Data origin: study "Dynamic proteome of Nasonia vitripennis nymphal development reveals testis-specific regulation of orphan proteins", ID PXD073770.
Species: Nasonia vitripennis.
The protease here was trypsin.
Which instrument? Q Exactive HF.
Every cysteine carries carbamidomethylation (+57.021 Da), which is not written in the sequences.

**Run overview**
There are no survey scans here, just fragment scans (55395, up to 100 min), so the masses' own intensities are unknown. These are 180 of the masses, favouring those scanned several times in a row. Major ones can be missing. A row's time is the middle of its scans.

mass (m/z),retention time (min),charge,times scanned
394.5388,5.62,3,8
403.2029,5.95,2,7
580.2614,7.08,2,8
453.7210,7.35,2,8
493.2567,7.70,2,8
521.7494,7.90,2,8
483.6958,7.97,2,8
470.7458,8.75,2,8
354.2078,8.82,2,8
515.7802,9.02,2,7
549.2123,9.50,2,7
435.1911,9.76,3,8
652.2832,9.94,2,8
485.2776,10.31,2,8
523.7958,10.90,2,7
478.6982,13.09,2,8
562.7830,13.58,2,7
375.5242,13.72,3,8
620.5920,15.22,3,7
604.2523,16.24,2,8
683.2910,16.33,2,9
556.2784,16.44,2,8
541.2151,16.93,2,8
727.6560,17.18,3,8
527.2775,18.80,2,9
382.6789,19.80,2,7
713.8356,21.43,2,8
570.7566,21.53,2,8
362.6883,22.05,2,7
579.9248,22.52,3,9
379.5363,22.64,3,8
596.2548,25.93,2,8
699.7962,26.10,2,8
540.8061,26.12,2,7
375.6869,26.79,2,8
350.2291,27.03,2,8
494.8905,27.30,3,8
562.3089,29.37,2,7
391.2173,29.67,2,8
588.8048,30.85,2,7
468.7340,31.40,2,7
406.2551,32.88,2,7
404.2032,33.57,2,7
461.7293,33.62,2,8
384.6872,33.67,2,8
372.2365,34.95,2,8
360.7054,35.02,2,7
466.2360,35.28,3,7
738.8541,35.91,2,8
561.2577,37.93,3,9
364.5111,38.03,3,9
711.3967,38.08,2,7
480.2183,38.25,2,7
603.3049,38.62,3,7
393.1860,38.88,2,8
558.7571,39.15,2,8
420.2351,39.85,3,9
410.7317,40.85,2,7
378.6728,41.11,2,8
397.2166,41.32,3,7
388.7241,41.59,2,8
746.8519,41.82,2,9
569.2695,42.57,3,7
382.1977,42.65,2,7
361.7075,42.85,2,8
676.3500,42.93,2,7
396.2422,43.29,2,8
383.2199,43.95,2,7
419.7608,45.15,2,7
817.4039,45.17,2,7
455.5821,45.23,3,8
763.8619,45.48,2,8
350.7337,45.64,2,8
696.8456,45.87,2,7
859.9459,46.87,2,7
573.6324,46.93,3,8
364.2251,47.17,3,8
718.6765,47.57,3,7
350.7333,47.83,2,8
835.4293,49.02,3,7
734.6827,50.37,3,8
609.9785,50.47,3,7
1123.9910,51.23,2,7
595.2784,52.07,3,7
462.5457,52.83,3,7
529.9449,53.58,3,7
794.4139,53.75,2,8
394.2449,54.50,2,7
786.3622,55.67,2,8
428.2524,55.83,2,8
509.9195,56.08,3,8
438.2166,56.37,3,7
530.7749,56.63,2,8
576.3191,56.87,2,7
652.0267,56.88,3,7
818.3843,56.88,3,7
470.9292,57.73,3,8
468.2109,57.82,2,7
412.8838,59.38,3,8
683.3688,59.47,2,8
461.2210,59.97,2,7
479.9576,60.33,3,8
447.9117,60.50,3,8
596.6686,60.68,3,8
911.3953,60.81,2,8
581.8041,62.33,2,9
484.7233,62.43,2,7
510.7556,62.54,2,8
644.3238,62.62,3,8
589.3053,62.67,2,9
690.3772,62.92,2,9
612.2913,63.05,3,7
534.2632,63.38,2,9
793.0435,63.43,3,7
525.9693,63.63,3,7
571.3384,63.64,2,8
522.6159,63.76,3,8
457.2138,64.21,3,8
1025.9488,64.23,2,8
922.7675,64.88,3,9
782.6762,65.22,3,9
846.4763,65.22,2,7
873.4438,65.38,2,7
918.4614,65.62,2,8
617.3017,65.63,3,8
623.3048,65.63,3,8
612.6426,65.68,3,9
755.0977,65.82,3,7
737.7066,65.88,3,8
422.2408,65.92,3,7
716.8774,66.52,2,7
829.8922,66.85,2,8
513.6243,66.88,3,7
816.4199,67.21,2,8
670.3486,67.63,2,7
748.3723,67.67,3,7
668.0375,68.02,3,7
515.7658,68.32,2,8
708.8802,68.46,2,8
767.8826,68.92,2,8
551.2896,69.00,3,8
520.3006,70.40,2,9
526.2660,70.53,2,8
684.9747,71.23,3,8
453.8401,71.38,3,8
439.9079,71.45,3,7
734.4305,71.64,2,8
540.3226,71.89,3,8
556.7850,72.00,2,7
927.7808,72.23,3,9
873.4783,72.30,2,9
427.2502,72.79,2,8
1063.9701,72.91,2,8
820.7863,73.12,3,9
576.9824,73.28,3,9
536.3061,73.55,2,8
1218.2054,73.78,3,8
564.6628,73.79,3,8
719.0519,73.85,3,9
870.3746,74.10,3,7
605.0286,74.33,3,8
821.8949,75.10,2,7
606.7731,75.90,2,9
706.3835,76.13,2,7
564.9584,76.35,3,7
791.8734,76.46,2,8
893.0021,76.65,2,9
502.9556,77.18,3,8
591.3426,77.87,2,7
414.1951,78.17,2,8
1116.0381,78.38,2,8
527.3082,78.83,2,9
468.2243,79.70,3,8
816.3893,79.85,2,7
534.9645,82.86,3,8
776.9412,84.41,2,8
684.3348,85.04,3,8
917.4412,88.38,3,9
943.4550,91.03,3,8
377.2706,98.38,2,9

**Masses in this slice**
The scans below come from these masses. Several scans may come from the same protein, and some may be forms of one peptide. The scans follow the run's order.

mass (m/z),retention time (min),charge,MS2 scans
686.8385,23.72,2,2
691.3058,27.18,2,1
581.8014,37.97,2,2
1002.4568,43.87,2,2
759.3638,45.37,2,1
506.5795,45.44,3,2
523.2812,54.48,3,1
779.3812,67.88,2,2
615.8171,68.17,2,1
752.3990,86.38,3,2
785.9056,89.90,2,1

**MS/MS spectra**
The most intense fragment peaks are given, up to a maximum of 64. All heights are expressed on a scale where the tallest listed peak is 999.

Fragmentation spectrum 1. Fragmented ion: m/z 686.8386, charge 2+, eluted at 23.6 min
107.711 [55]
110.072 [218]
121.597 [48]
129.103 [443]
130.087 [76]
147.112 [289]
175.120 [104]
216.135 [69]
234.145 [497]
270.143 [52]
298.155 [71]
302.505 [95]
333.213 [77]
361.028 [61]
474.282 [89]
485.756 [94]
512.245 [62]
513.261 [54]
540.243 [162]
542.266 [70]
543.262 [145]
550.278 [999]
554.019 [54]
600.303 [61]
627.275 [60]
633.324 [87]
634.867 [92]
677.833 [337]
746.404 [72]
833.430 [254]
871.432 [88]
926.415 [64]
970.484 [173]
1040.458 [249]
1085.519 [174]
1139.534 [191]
Marked peaks:
- y1, 147.11
- y2, 234.15
- y3, 333.21
- y6, 633.32
- y7, 746.40
- y8, 833.43
- y9, 970.48
- y9++, 485.76
- y10, 1085.52
- y10++, 543.26
- b5, 540.24
- b6, 627.28
- b9, 926.42
- b10, 1040.46
- b11, 1139.53
- y1-H2O, 129.10
- y1-NH3, 130.09
- y2-H2O, 216.14
- b3-H2O, 270.14
- a5, 512.25
- p-H2O++, 677.83
- Imm-H, 110.07
Possible peptides:
1. SSIDHSLGENVSK (0.99)
From: Uncharacterized protein (A0A7M7GBE6)

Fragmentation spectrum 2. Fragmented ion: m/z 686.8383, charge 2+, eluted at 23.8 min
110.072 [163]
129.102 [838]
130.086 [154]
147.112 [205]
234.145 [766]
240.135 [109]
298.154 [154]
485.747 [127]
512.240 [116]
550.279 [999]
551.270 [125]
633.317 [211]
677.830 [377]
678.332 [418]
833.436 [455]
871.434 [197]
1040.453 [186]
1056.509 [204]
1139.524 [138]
The same precursor as scan 1 and at about the same time. The peaks in common include that scan's b10, b11, y1, y2, y6, y8 and y9++.
Marked peaks:
- y1, 147.11
- y2, 234.15
- y6, 633.32
- y8, 833.44
- y9++, 485.75
- b10, 1040.45
- b11, 1139.52
- y1-H2O, 129.10
- y1-NH3, 130.09
- p-H2O++, 677.83
- p-NH3++, 678.33
- Imm-H, 110.07
Possible peptides:
1. SSIDHSLGENVSK (0.99)
From: Uncharacterized protein (A0A7M7GBE6)

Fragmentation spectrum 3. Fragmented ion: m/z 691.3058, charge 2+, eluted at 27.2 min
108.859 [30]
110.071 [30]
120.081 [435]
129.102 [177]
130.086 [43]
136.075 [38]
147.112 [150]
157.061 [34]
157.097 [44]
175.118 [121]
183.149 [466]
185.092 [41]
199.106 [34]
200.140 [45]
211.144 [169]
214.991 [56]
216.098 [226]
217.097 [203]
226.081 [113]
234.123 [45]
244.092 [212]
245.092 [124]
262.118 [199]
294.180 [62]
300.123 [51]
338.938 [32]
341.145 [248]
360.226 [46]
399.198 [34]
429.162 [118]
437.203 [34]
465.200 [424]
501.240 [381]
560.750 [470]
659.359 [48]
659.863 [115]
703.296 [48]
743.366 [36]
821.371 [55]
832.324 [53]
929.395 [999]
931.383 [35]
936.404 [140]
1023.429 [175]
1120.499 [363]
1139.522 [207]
Marked peaks:
- y1, 147.11
- y4, 360.23
- y8, 821.37
- y9, 936.40
- y10, 1023.43
- y11, 1120.50
- y11++, 560.75
- b2, 262.12
- y1-H2O, 129.10
- y1-NH3, 130.09
- y2-H2O, 200.14
- b2-NH3, 245.09
- a2, 234.12
- internal-PSDE, 429.16
- Imm-F, 120.08
Possible peptides:
1. FNPSDECTAAAAK (0.99)
From: Uncharacterized protein (A0A7M7H4Z8)
Likely interfering peptide: NEPIPESDPNDR/2 at m/z 691.81, with y1 175.12, b2 244.09, b3 341.15, y4 501.24, y6 703.30, y8 929.40

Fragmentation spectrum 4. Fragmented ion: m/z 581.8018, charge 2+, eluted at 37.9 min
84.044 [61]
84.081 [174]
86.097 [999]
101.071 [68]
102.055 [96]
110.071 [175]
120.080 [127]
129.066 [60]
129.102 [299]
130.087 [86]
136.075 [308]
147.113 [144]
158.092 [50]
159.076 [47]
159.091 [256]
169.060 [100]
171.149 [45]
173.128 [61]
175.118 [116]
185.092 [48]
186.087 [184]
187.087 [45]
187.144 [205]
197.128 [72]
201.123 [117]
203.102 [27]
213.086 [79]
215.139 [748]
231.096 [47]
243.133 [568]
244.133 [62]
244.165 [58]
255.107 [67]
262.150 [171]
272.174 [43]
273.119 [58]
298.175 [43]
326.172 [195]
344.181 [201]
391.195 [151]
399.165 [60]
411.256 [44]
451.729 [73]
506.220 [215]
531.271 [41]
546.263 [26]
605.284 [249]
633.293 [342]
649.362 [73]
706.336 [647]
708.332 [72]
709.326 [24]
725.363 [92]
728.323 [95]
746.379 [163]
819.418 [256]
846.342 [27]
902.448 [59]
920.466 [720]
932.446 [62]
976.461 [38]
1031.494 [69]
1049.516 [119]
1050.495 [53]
Marked peaks:
- y1, 175.12
- y2, 262.15
- y3, 391.20
- y4, 506.22
- y5, 605.28
- y6, 706.34
- y7, 819.42
- y8, 920.47
- y9, 1049.52
- b2, 243.13
- b3, 344.18
- y1-NH3, 158.09
- y8-H2O, 902.45
- y8-H2O++, 451.73
- y9-H2O, 1031.49
- b3-H2O, 326.17
- a2, 215.14
- internal-TV-CO, 173.13
- internal-TV, 201.12
- internal-ET-CO, 203.10
- internal-ET-H2O, 213.09
- internal-ET, 231.10
- Imm-E-H2O, 84.04
- Imm-L/I, 86.10
- Imm-E, 102.06
Possible peptides:
1. IETLTVDESR (0.99)
From: Uncharacterized protein (A0A7M7GBE6)

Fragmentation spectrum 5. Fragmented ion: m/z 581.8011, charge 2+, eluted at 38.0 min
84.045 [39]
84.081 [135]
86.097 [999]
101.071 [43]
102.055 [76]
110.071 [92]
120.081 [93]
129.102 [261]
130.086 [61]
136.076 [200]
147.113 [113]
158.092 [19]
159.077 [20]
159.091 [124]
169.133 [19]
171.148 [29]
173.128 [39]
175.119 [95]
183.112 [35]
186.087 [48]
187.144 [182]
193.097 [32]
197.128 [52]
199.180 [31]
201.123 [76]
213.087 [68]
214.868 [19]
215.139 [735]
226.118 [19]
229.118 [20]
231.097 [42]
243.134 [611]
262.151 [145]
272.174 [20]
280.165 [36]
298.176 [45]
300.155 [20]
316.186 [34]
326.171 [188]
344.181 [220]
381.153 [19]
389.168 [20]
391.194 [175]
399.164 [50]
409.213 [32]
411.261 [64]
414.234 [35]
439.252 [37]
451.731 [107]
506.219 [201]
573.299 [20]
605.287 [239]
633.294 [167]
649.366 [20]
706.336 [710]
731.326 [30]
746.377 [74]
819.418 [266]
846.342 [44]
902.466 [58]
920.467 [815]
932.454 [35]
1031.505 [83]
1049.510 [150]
Same precursor as scan 4 and at about the same time. Recurring here: scan 4's y2, y3, y4, y5, y6, y7, y8 and y9.
Marked peaks:
- y1, 175.12
- y2, 262.15
- y3, 391.19
- y4, 506.22
- y5, 605.29
- y6, 706.34
- y7, 819.42
- y8, 920.47
- y9, 1049.51
- b2, 243.13
- b3, 344.18
- y1-NH3, 158.09
- y8-H2O++, 451.73
- y9-H2O, 1031.51
- b3-H2O, 326.17
- b4-H2O, 439.25
- a2, 215.14
- a3, 316.19
- internal-TV-CO, 173.13
- internal-TV-H2O, 183.11
- internal-TV, 201.12
- internal-ET-H2O, 213.09
- internal-ET, 231.10
- Imm-E-H2O, 84.05
- Imm-L/I, 86.10
- Imm-E, 102.06
Possible peptides:
1. IETLTVDESR (0.99)
From: Uncharacterized protein (A0A7M7GBE6)

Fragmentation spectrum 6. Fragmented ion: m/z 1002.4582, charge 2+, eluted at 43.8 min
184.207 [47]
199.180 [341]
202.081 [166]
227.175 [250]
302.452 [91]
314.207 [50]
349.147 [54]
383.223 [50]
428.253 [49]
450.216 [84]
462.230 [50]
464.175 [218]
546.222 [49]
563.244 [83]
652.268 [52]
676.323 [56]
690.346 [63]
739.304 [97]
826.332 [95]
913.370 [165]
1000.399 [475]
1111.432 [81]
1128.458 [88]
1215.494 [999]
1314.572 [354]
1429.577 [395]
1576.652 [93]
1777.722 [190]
Marked peaks:
- y4, 450.22
- y6, 652.27
- y7, 739.30
- y8, 826.33
- y9, 913.37
- y10, 1000.40
- y11, 1128.46
- y12, 1215.49
- y13, 1314.57
- y14, 1429.58
- y15, 1576.65
- y17, 1777.72
- b2, 227.18
- b3, 314.21
- b4, 428.25
- b6, 690.35
- y11-NH3, 1111.43
- a2, 199.18
- internal-SN, 202.08
- internal-SNF, 349.15
- internal-ISNF, 462.23
- internal-SNFD, 464.18
Possible peptides:
1. IISNFDVSQSSSSSDESSK (0.99)
From: Uncharacterized protein (A0A7M7GBE6)

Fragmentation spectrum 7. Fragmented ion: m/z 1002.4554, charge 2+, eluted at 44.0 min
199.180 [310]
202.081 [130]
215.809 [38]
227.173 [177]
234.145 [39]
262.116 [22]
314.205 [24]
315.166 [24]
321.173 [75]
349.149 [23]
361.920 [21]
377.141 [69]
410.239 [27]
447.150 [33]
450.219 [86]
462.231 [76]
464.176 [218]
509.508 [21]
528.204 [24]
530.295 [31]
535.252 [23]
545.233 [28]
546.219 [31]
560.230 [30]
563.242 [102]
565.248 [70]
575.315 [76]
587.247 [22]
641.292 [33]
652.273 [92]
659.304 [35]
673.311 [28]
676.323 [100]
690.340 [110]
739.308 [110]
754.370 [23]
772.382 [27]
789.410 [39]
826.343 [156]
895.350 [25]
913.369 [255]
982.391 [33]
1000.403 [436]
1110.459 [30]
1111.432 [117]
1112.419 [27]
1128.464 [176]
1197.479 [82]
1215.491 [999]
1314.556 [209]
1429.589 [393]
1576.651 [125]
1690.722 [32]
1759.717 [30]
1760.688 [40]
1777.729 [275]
The same precursor as scan 6 and at about the same time. Shared peaks include scan 6's y9, y10, y11, y12, y13, y14, y15 and y17.
Marked peaks:
- y2, 234.15
- y3, 321.17
- y4, 450.22
- y5, 565.25
- y6, 652.27
- y7, 739.31
- y8, 826.34
- y9, 913.37
- y10, 1000.40
- y11, 1128.46
- y12, 1215.49
- y13, 1314.56
- y14, 1429.59
- y15, 1576.65
- y16, 1690.72
- y17, 1777.73
- b2, 227.17
- b3, 314.21
- b5, 575.32
- b6, 690.34
- b7, 789.41
- y9-H2O, 895.35
- y10-H2O, 982.39
- y11-H2O, 1110.46
- y11-NH3, 1111.43
- y12-H2O, 1197.48
- y17-H2O, 1759.72
- y17-NH3, 1760.69
- b4-H2O, 410.24
- b6-NH3, 673.31
- b7-NH3, 772.38
- a2, 199.18
- internal-SN, 202.08
- internal-NF, 262.12
- internal-ISN, 315.17
- internal-SNF, 349.15
- internal-NFD, 377.14
- internal-ISNF, 462.23
- internal-SNFD, 464.18
Possible peptides:
1. IISNFDVSQSSSSSDESSK (0.99)
From: Uncharacterized protein (A0A7M7GBE6)

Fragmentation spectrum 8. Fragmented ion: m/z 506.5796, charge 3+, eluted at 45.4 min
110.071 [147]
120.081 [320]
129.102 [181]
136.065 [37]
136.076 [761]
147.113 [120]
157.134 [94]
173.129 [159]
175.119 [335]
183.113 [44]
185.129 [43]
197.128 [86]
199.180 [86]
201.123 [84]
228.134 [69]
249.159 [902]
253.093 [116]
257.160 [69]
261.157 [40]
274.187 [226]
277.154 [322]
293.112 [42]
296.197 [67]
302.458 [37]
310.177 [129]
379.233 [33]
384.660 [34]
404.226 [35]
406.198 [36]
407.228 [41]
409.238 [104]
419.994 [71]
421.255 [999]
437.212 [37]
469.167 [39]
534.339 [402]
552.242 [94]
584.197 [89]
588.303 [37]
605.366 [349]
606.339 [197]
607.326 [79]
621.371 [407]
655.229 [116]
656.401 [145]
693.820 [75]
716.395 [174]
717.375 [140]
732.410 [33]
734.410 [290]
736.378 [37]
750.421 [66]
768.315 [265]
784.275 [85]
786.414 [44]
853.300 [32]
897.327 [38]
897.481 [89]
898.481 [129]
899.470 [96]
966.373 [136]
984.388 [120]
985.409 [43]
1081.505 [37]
Marked peaks:
- y1, 175.12
- y2, 274.19
- y3, 421.26
- y4, 534.34
- y5, 621.37
- y9, 1081.51
- b2, 185.13
- b4, 437.21
- b5, 552.24
- b7, 768.32
- b7++, 384.66
- b9, 984.39
- y2-NH3, 257.16
- y3-NH3, 404.23
- y12-H2O++, 693.82
- b9-H2O, 966.37
- a2, 157.13
- internal-SL-CO, 173.13
- internal-SL-H2O, 183.11
- internal-SL, 201.12
- internal-DH, 253.09
- internal-LF, 261.16
- internal-DHDT, 469.17
- Imm-H, 110.07
- Imm-F, 120.08
Possible peptides:
1. LADHDTDESLFVR (0.99)
From: Uncharacterized protein (A0A7M7GBE6)

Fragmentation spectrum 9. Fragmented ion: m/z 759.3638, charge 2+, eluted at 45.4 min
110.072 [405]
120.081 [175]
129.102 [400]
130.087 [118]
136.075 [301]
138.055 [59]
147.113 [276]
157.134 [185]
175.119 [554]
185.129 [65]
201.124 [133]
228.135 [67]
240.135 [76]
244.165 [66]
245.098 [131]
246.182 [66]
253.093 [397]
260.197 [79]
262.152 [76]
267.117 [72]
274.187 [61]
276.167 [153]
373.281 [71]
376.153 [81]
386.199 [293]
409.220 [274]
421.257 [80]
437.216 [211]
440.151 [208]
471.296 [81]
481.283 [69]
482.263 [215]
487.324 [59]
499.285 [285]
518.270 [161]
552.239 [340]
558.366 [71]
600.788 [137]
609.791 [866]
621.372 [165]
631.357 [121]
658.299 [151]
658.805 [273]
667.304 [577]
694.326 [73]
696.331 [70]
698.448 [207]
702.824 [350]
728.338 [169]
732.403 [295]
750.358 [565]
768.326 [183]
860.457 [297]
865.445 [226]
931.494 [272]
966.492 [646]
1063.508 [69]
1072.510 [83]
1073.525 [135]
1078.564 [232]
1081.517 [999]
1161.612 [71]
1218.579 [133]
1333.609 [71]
Same neutral mass as scan 8, at another charge and at about the same time. Recurring here: that scan's b4, b5, b7, y1, y2, y3, y5 and y9.
Marked peaks:
- y1, 175.12
- y2, 274.19
- y3, 421.26
- y5, 621.37
- y7, 865.45
- y8, 966.49
- y9, 1081.52
- y10, 1218.58
- y10++, 609.79
- y11, 1333.61
- y11++, 667.30
- y12++, 702.82
- b2, 185.13
- b4, 437.22
- b5, 552.24
- b7, 768.33
- y6-H2O, 732.40
- y9-H2O, 1063.51
- y10-H2O++, 600.79
- y11-H2O++, 658.30
- a2, 157.13
- a4, 409.22
- p-H2O++, 750.36
- internal-SL, 201.12
- internal-DH, 253.09
- Imm-H, 110.07
- Imm-F, 120.08
Possible peptides:
1. LADHDTDESLFVR (0.99)
From: Uncharacterized protein (A0A7M7GBE6)

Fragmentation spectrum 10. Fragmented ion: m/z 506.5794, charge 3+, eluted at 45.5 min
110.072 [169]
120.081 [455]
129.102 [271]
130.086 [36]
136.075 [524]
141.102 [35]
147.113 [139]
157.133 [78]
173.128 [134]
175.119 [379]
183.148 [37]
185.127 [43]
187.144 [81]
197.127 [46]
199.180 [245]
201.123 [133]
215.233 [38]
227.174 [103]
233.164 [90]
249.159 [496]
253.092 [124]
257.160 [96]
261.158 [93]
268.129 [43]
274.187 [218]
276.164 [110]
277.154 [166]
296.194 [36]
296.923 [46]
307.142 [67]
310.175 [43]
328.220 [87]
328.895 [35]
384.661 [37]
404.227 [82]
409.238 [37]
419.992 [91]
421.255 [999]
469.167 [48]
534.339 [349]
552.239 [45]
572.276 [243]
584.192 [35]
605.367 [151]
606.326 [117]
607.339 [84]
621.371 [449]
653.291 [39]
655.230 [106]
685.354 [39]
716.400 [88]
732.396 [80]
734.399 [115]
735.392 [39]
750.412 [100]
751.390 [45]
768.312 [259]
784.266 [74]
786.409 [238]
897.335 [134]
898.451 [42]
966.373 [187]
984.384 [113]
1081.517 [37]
The same precursor as scan 8 and at about the same time. Recurring here: that scan's b7++, b9, y1, y2, y3, y4, y5 and y9.
Marked peaks:
- y1, 175.12
- y2, 274.19
- y3, 421.26
- y4, 534.34
- y5, 621.37
- y6, 750.41
- y9, 1081.52
- b2, 185.13
- b5, 552.24
- b6, 653.29
- b7, 768.31
- b7++, 384.66
- b9, 984.38
- y2-NH3, 257.16
- y3-NH3, 404.23
- y6-H2O, 732.40
- b9-H2O, 966.37
- a2, 157.13
- internal-SL-CO, 173.13
- internal-SL, 201.12
- internal-LF-CO, 233.16
- internal-DH, 253.09
- internal-LF, 261.16
- internal-DHDT, 469.17
- Imm-H, 110.07
- Imm-F, 120.08
Possible peptides:
1. LADHDTDESLFVR (0.99)
From: Uncharacterized protein (A0A7M7GBE6)

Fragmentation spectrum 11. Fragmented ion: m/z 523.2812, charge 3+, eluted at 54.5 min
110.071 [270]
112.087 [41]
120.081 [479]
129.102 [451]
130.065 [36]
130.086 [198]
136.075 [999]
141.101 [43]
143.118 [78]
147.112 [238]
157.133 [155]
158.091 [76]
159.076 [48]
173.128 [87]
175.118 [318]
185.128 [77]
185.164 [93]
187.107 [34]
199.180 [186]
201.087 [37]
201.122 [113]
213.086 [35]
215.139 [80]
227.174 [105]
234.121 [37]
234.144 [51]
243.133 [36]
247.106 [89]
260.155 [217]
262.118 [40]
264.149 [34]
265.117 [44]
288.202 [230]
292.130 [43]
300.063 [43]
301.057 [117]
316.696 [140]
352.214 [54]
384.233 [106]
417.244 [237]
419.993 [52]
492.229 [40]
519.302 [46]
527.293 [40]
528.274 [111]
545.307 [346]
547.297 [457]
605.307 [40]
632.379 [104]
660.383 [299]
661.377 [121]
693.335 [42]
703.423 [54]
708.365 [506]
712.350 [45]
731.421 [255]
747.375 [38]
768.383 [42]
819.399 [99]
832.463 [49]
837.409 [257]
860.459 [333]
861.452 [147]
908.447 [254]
Marked peaks:
- y1, 175.12
- y2, 288.20
- y3, 417.24
- y4, 545.31
- y5, 708.37
- y6, 837.41
- y7, 908.45
- b3, 384.23
- b4, 547.30
- b5, 660.38
- b6, 731.42
- b7, 860.46
- y1-NH3, 158.09
- y4-H2O, 527.29
- y4-NH3, 528.27
- y4-H2O++, 264.15
- y6-H2O, 819.40
- a4, 519.30
- a6, 703.42
- a7, 832.46
- internal-LA-CO, 157.13
- internal-LA, 185.13
- internal-AE, 201.09
- internal-EL-CO, 215.14
- internal-EL, 243.13
- internal-YQ, 292.13
- Imm-R-NH3, 112.09
- Imm-Y, 136.08
Possible peptides:
1. IRNYLAEYQELR (0.99)
From: Uncharacterized protein (A0A7M7GBE6)

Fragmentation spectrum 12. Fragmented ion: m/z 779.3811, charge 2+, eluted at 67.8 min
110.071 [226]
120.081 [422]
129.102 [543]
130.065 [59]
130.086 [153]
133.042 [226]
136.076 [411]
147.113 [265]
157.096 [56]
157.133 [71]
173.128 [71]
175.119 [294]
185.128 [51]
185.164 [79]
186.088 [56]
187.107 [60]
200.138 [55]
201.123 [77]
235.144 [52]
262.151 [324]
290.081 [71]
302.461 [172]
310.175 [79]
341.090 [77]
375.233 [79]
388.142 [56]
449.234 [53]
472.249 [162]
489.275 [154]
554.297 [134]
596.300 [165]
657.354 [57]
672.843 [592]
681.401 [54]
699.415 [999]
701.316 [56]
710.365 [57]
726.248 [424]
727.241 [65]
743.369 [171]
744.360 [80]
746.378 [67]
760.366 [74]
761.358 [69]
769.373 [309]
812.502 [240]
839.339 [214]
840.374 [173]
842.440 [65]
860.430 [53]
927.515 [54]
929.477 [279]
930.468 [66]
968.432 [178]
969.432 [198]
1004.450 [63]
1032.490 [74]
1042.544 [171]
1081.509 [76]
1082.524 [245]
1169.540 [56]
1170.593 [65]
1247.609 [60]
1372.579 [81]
Marked peaks:
- y1, 147.11
- y4, 449.23
- y5, 596.30
- y6, 743.37
- y7, 842.44
- y8, 929.48
- y9, 1042.54
- y10, 1170.59
- b4, 388.14
- y1-H2O, 129.10
- y1-NH3, 130.09
- Imm-F, 120.08
Possible peptides:
1. SDGQQLSVFFQSSK (0.99)
From: Uncharacterized protein (A0A7M7H4Z8)

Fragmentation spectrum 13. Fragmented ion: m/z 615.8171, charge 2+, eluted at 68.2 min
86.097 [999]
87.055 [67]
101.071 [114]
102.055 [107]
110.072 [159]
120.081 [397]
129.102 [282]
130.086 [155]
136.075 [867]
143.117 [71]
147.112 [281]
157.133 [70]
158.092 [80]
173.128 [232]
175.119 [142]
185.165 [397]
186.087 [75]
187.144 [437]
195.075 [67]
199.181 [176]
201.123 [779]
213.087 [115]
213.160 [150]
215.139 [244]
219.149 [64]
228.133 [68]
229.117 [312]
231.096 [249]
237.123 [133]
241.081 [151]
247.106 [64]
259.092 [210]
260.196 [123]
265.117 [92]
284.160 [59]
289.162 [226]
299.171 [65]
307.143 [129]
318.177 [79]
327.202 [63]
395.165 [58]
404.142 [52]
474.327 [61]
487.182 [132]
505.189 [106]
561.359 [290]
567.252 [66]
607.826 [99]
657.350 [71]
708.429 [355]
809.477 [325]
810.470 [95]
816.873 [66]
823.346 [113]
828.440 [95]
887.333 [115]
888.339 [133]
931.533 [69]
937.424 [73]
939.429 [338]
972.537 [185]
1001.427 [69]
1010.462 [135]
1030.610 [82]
Marked peaks:
- y1, 147.11
- y2, 260.20
- y4, 474.33
- y5, 561.36
- y6, 708.43
- y7, 809.48
- y8, 972.54
- b2, 259.09
- y1-H2O, 129.10
- y1-NH3, 130.09
- b2-H2O, 241.08
- b3-H2O, 404.14
- b4-H2O, 505.19
- a1, 102.06
- a2, 231.10
- internal-TL-CO, 187.14
- internal-TL, 215.14
- internal-YT-CO, 237.12
- internal-YT-H2O, 247.11
- internal-YT, 265.12
- Imm-L/I, 86.10
- Imm-F, 120.08
- Imm-Y, 136.08
Possible peptides:
1. EEYTFSTLIK (0.99)
From: Uncharacterized protein (A0A7M7GBE6)

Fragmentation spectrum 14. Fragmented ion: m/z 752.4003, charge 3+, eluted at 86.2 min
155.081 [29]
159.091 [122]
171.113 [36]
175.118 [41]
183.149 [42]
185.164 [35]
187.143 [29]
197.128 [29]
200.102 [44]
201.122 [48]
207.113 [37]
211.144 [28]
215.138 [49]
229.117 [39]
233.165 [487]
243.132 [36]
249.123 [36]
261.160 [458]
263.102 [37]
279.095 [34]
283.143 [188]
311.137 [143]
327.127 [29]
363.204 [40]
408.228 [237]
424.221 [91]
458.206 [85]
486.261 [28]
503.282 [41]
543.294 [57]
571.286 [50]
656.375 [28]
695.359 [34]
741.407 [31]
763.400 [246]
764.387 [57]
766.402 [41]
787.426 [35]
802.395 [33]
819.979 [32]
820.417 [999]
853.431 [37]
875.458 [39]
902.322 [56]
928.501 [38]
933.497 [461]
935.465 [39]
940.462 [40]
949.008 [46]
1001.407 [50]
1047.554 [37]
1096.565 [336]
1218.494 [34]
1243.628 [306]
Marked peaks: none made
Possible peptides: unidentified
Seems to contain ions of: LFFYLGPYQEVK/2 at m/z 752.40, with b2 261.16, b3 408.23, y4 503.28, y6 763.40, y7 820.42, y9 1096.57, y10 1243.63

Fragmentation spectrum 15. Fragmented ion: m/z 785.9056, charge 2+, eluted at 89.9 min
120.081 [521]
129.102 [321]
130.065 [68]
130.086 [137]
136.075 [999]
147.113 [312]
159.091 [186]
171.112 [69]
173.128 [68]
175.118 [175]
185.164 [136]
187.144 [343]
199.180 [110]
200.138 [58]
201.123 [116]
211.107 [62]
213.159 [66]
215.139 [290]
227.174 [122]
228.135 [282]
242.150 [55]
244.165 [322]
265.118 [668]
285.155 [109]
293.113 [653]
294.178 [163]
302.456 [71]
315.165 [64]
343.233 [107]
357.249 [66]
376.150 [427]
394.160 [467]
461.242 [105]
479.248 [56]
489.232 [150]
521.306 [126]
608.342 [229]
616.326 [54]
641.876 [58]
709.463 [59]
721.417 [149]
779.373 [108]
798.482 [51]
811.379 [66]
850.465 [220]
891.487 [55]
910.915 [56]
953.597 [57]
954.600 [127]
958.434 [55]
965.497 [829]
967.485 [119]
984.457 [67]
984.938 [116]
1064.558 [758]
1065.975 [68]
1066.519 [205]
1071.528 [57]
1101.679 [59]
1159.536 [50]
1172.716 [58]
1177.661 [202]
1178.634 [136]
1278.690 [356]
Marked peaks:
- y1, 147.11
- y2, 294.18
- y4, 521.31
- y5, 608.34
- y6, 721.42
- y7, 850.47
- y8, 965.50
- y9, 1064.56
- y11, 1278.69
- b2, 293.11
- b3, 394.16
- y1-H2O, 129.10
- y1-NH3, 130.09
- b3-H2O, 376.15
- b4-H2O, 489.23
- a2, 265.12
- internal-LS-CO, 173.13
- internal-LV-CO, 185.16
- internal-TL-CO, 187.14
- internal-NI-CO, 200.14
- internal-LS, 201.12
- internal-LV, 213.16
- internal-TL, 215.14
- internal-NI, 228.14
- internal-LSN, 315.17
- Imm-F, 120.08
- Imm-Y, 136.08
Possible peptides:
1. YETLVDELSNIFK (0.99)
From: AMP deaminase (A0A7M7QWM6)

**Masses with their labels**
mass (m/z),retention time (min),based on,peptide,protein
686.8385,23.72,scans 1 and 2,SSIDHSLGENVSK,Uncharacterized protein (A0A7M7GBE6)
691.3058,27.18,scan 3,FNPSDECTAAAAK,Uncharacterized protein (A0A7M7H4Z8)
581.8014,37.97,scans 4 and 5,IETLTVDESR,Uncharacterized protein (A0A7M7GBE6)
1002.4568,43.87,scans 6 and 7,IISNFDVSQSSSSSDESSK,Uncharacterized protein (A0A7M7GBE6)
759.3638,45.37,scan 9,LADHDTDESLFVR,Uncharacterized protein (A0A7M7GBE6)
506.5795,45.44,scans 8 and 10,LADHDTDESLFVR,Uncharacterized protein (A0A7M7GBE6)
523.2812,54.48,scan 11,IRNYLAEYQELR,Uncharacterized protein (A0A7M7GBE6)
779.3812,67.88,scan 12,SDGQQLSVFFQSSK,Uncharacterized protein (A0A7M7H4Z8)
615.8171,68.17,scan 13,EEYTFSTLIK,Uncharacterized protein (A0A7M7GBE6)
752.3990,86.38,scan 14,unknown,-
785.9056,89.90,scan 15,YETLVDELSNIFK,AMP deaminase (A0A7M7QWM6)

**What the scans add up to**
- Scans 1, 2, 4, 5, 6, 7, 8, 9, 10, 11 and 13: 6 peptides of Uncharacterized protein (A0A7M7GBE6). These scans cover residues 11-42, 142-176 and 181-190 of its 284 residues.
- Scans 3 and 12: 2 peptides of Uncharacterized protein (A0A7M7H4Z8). These scans cover residues 478-504 of its 626 residues.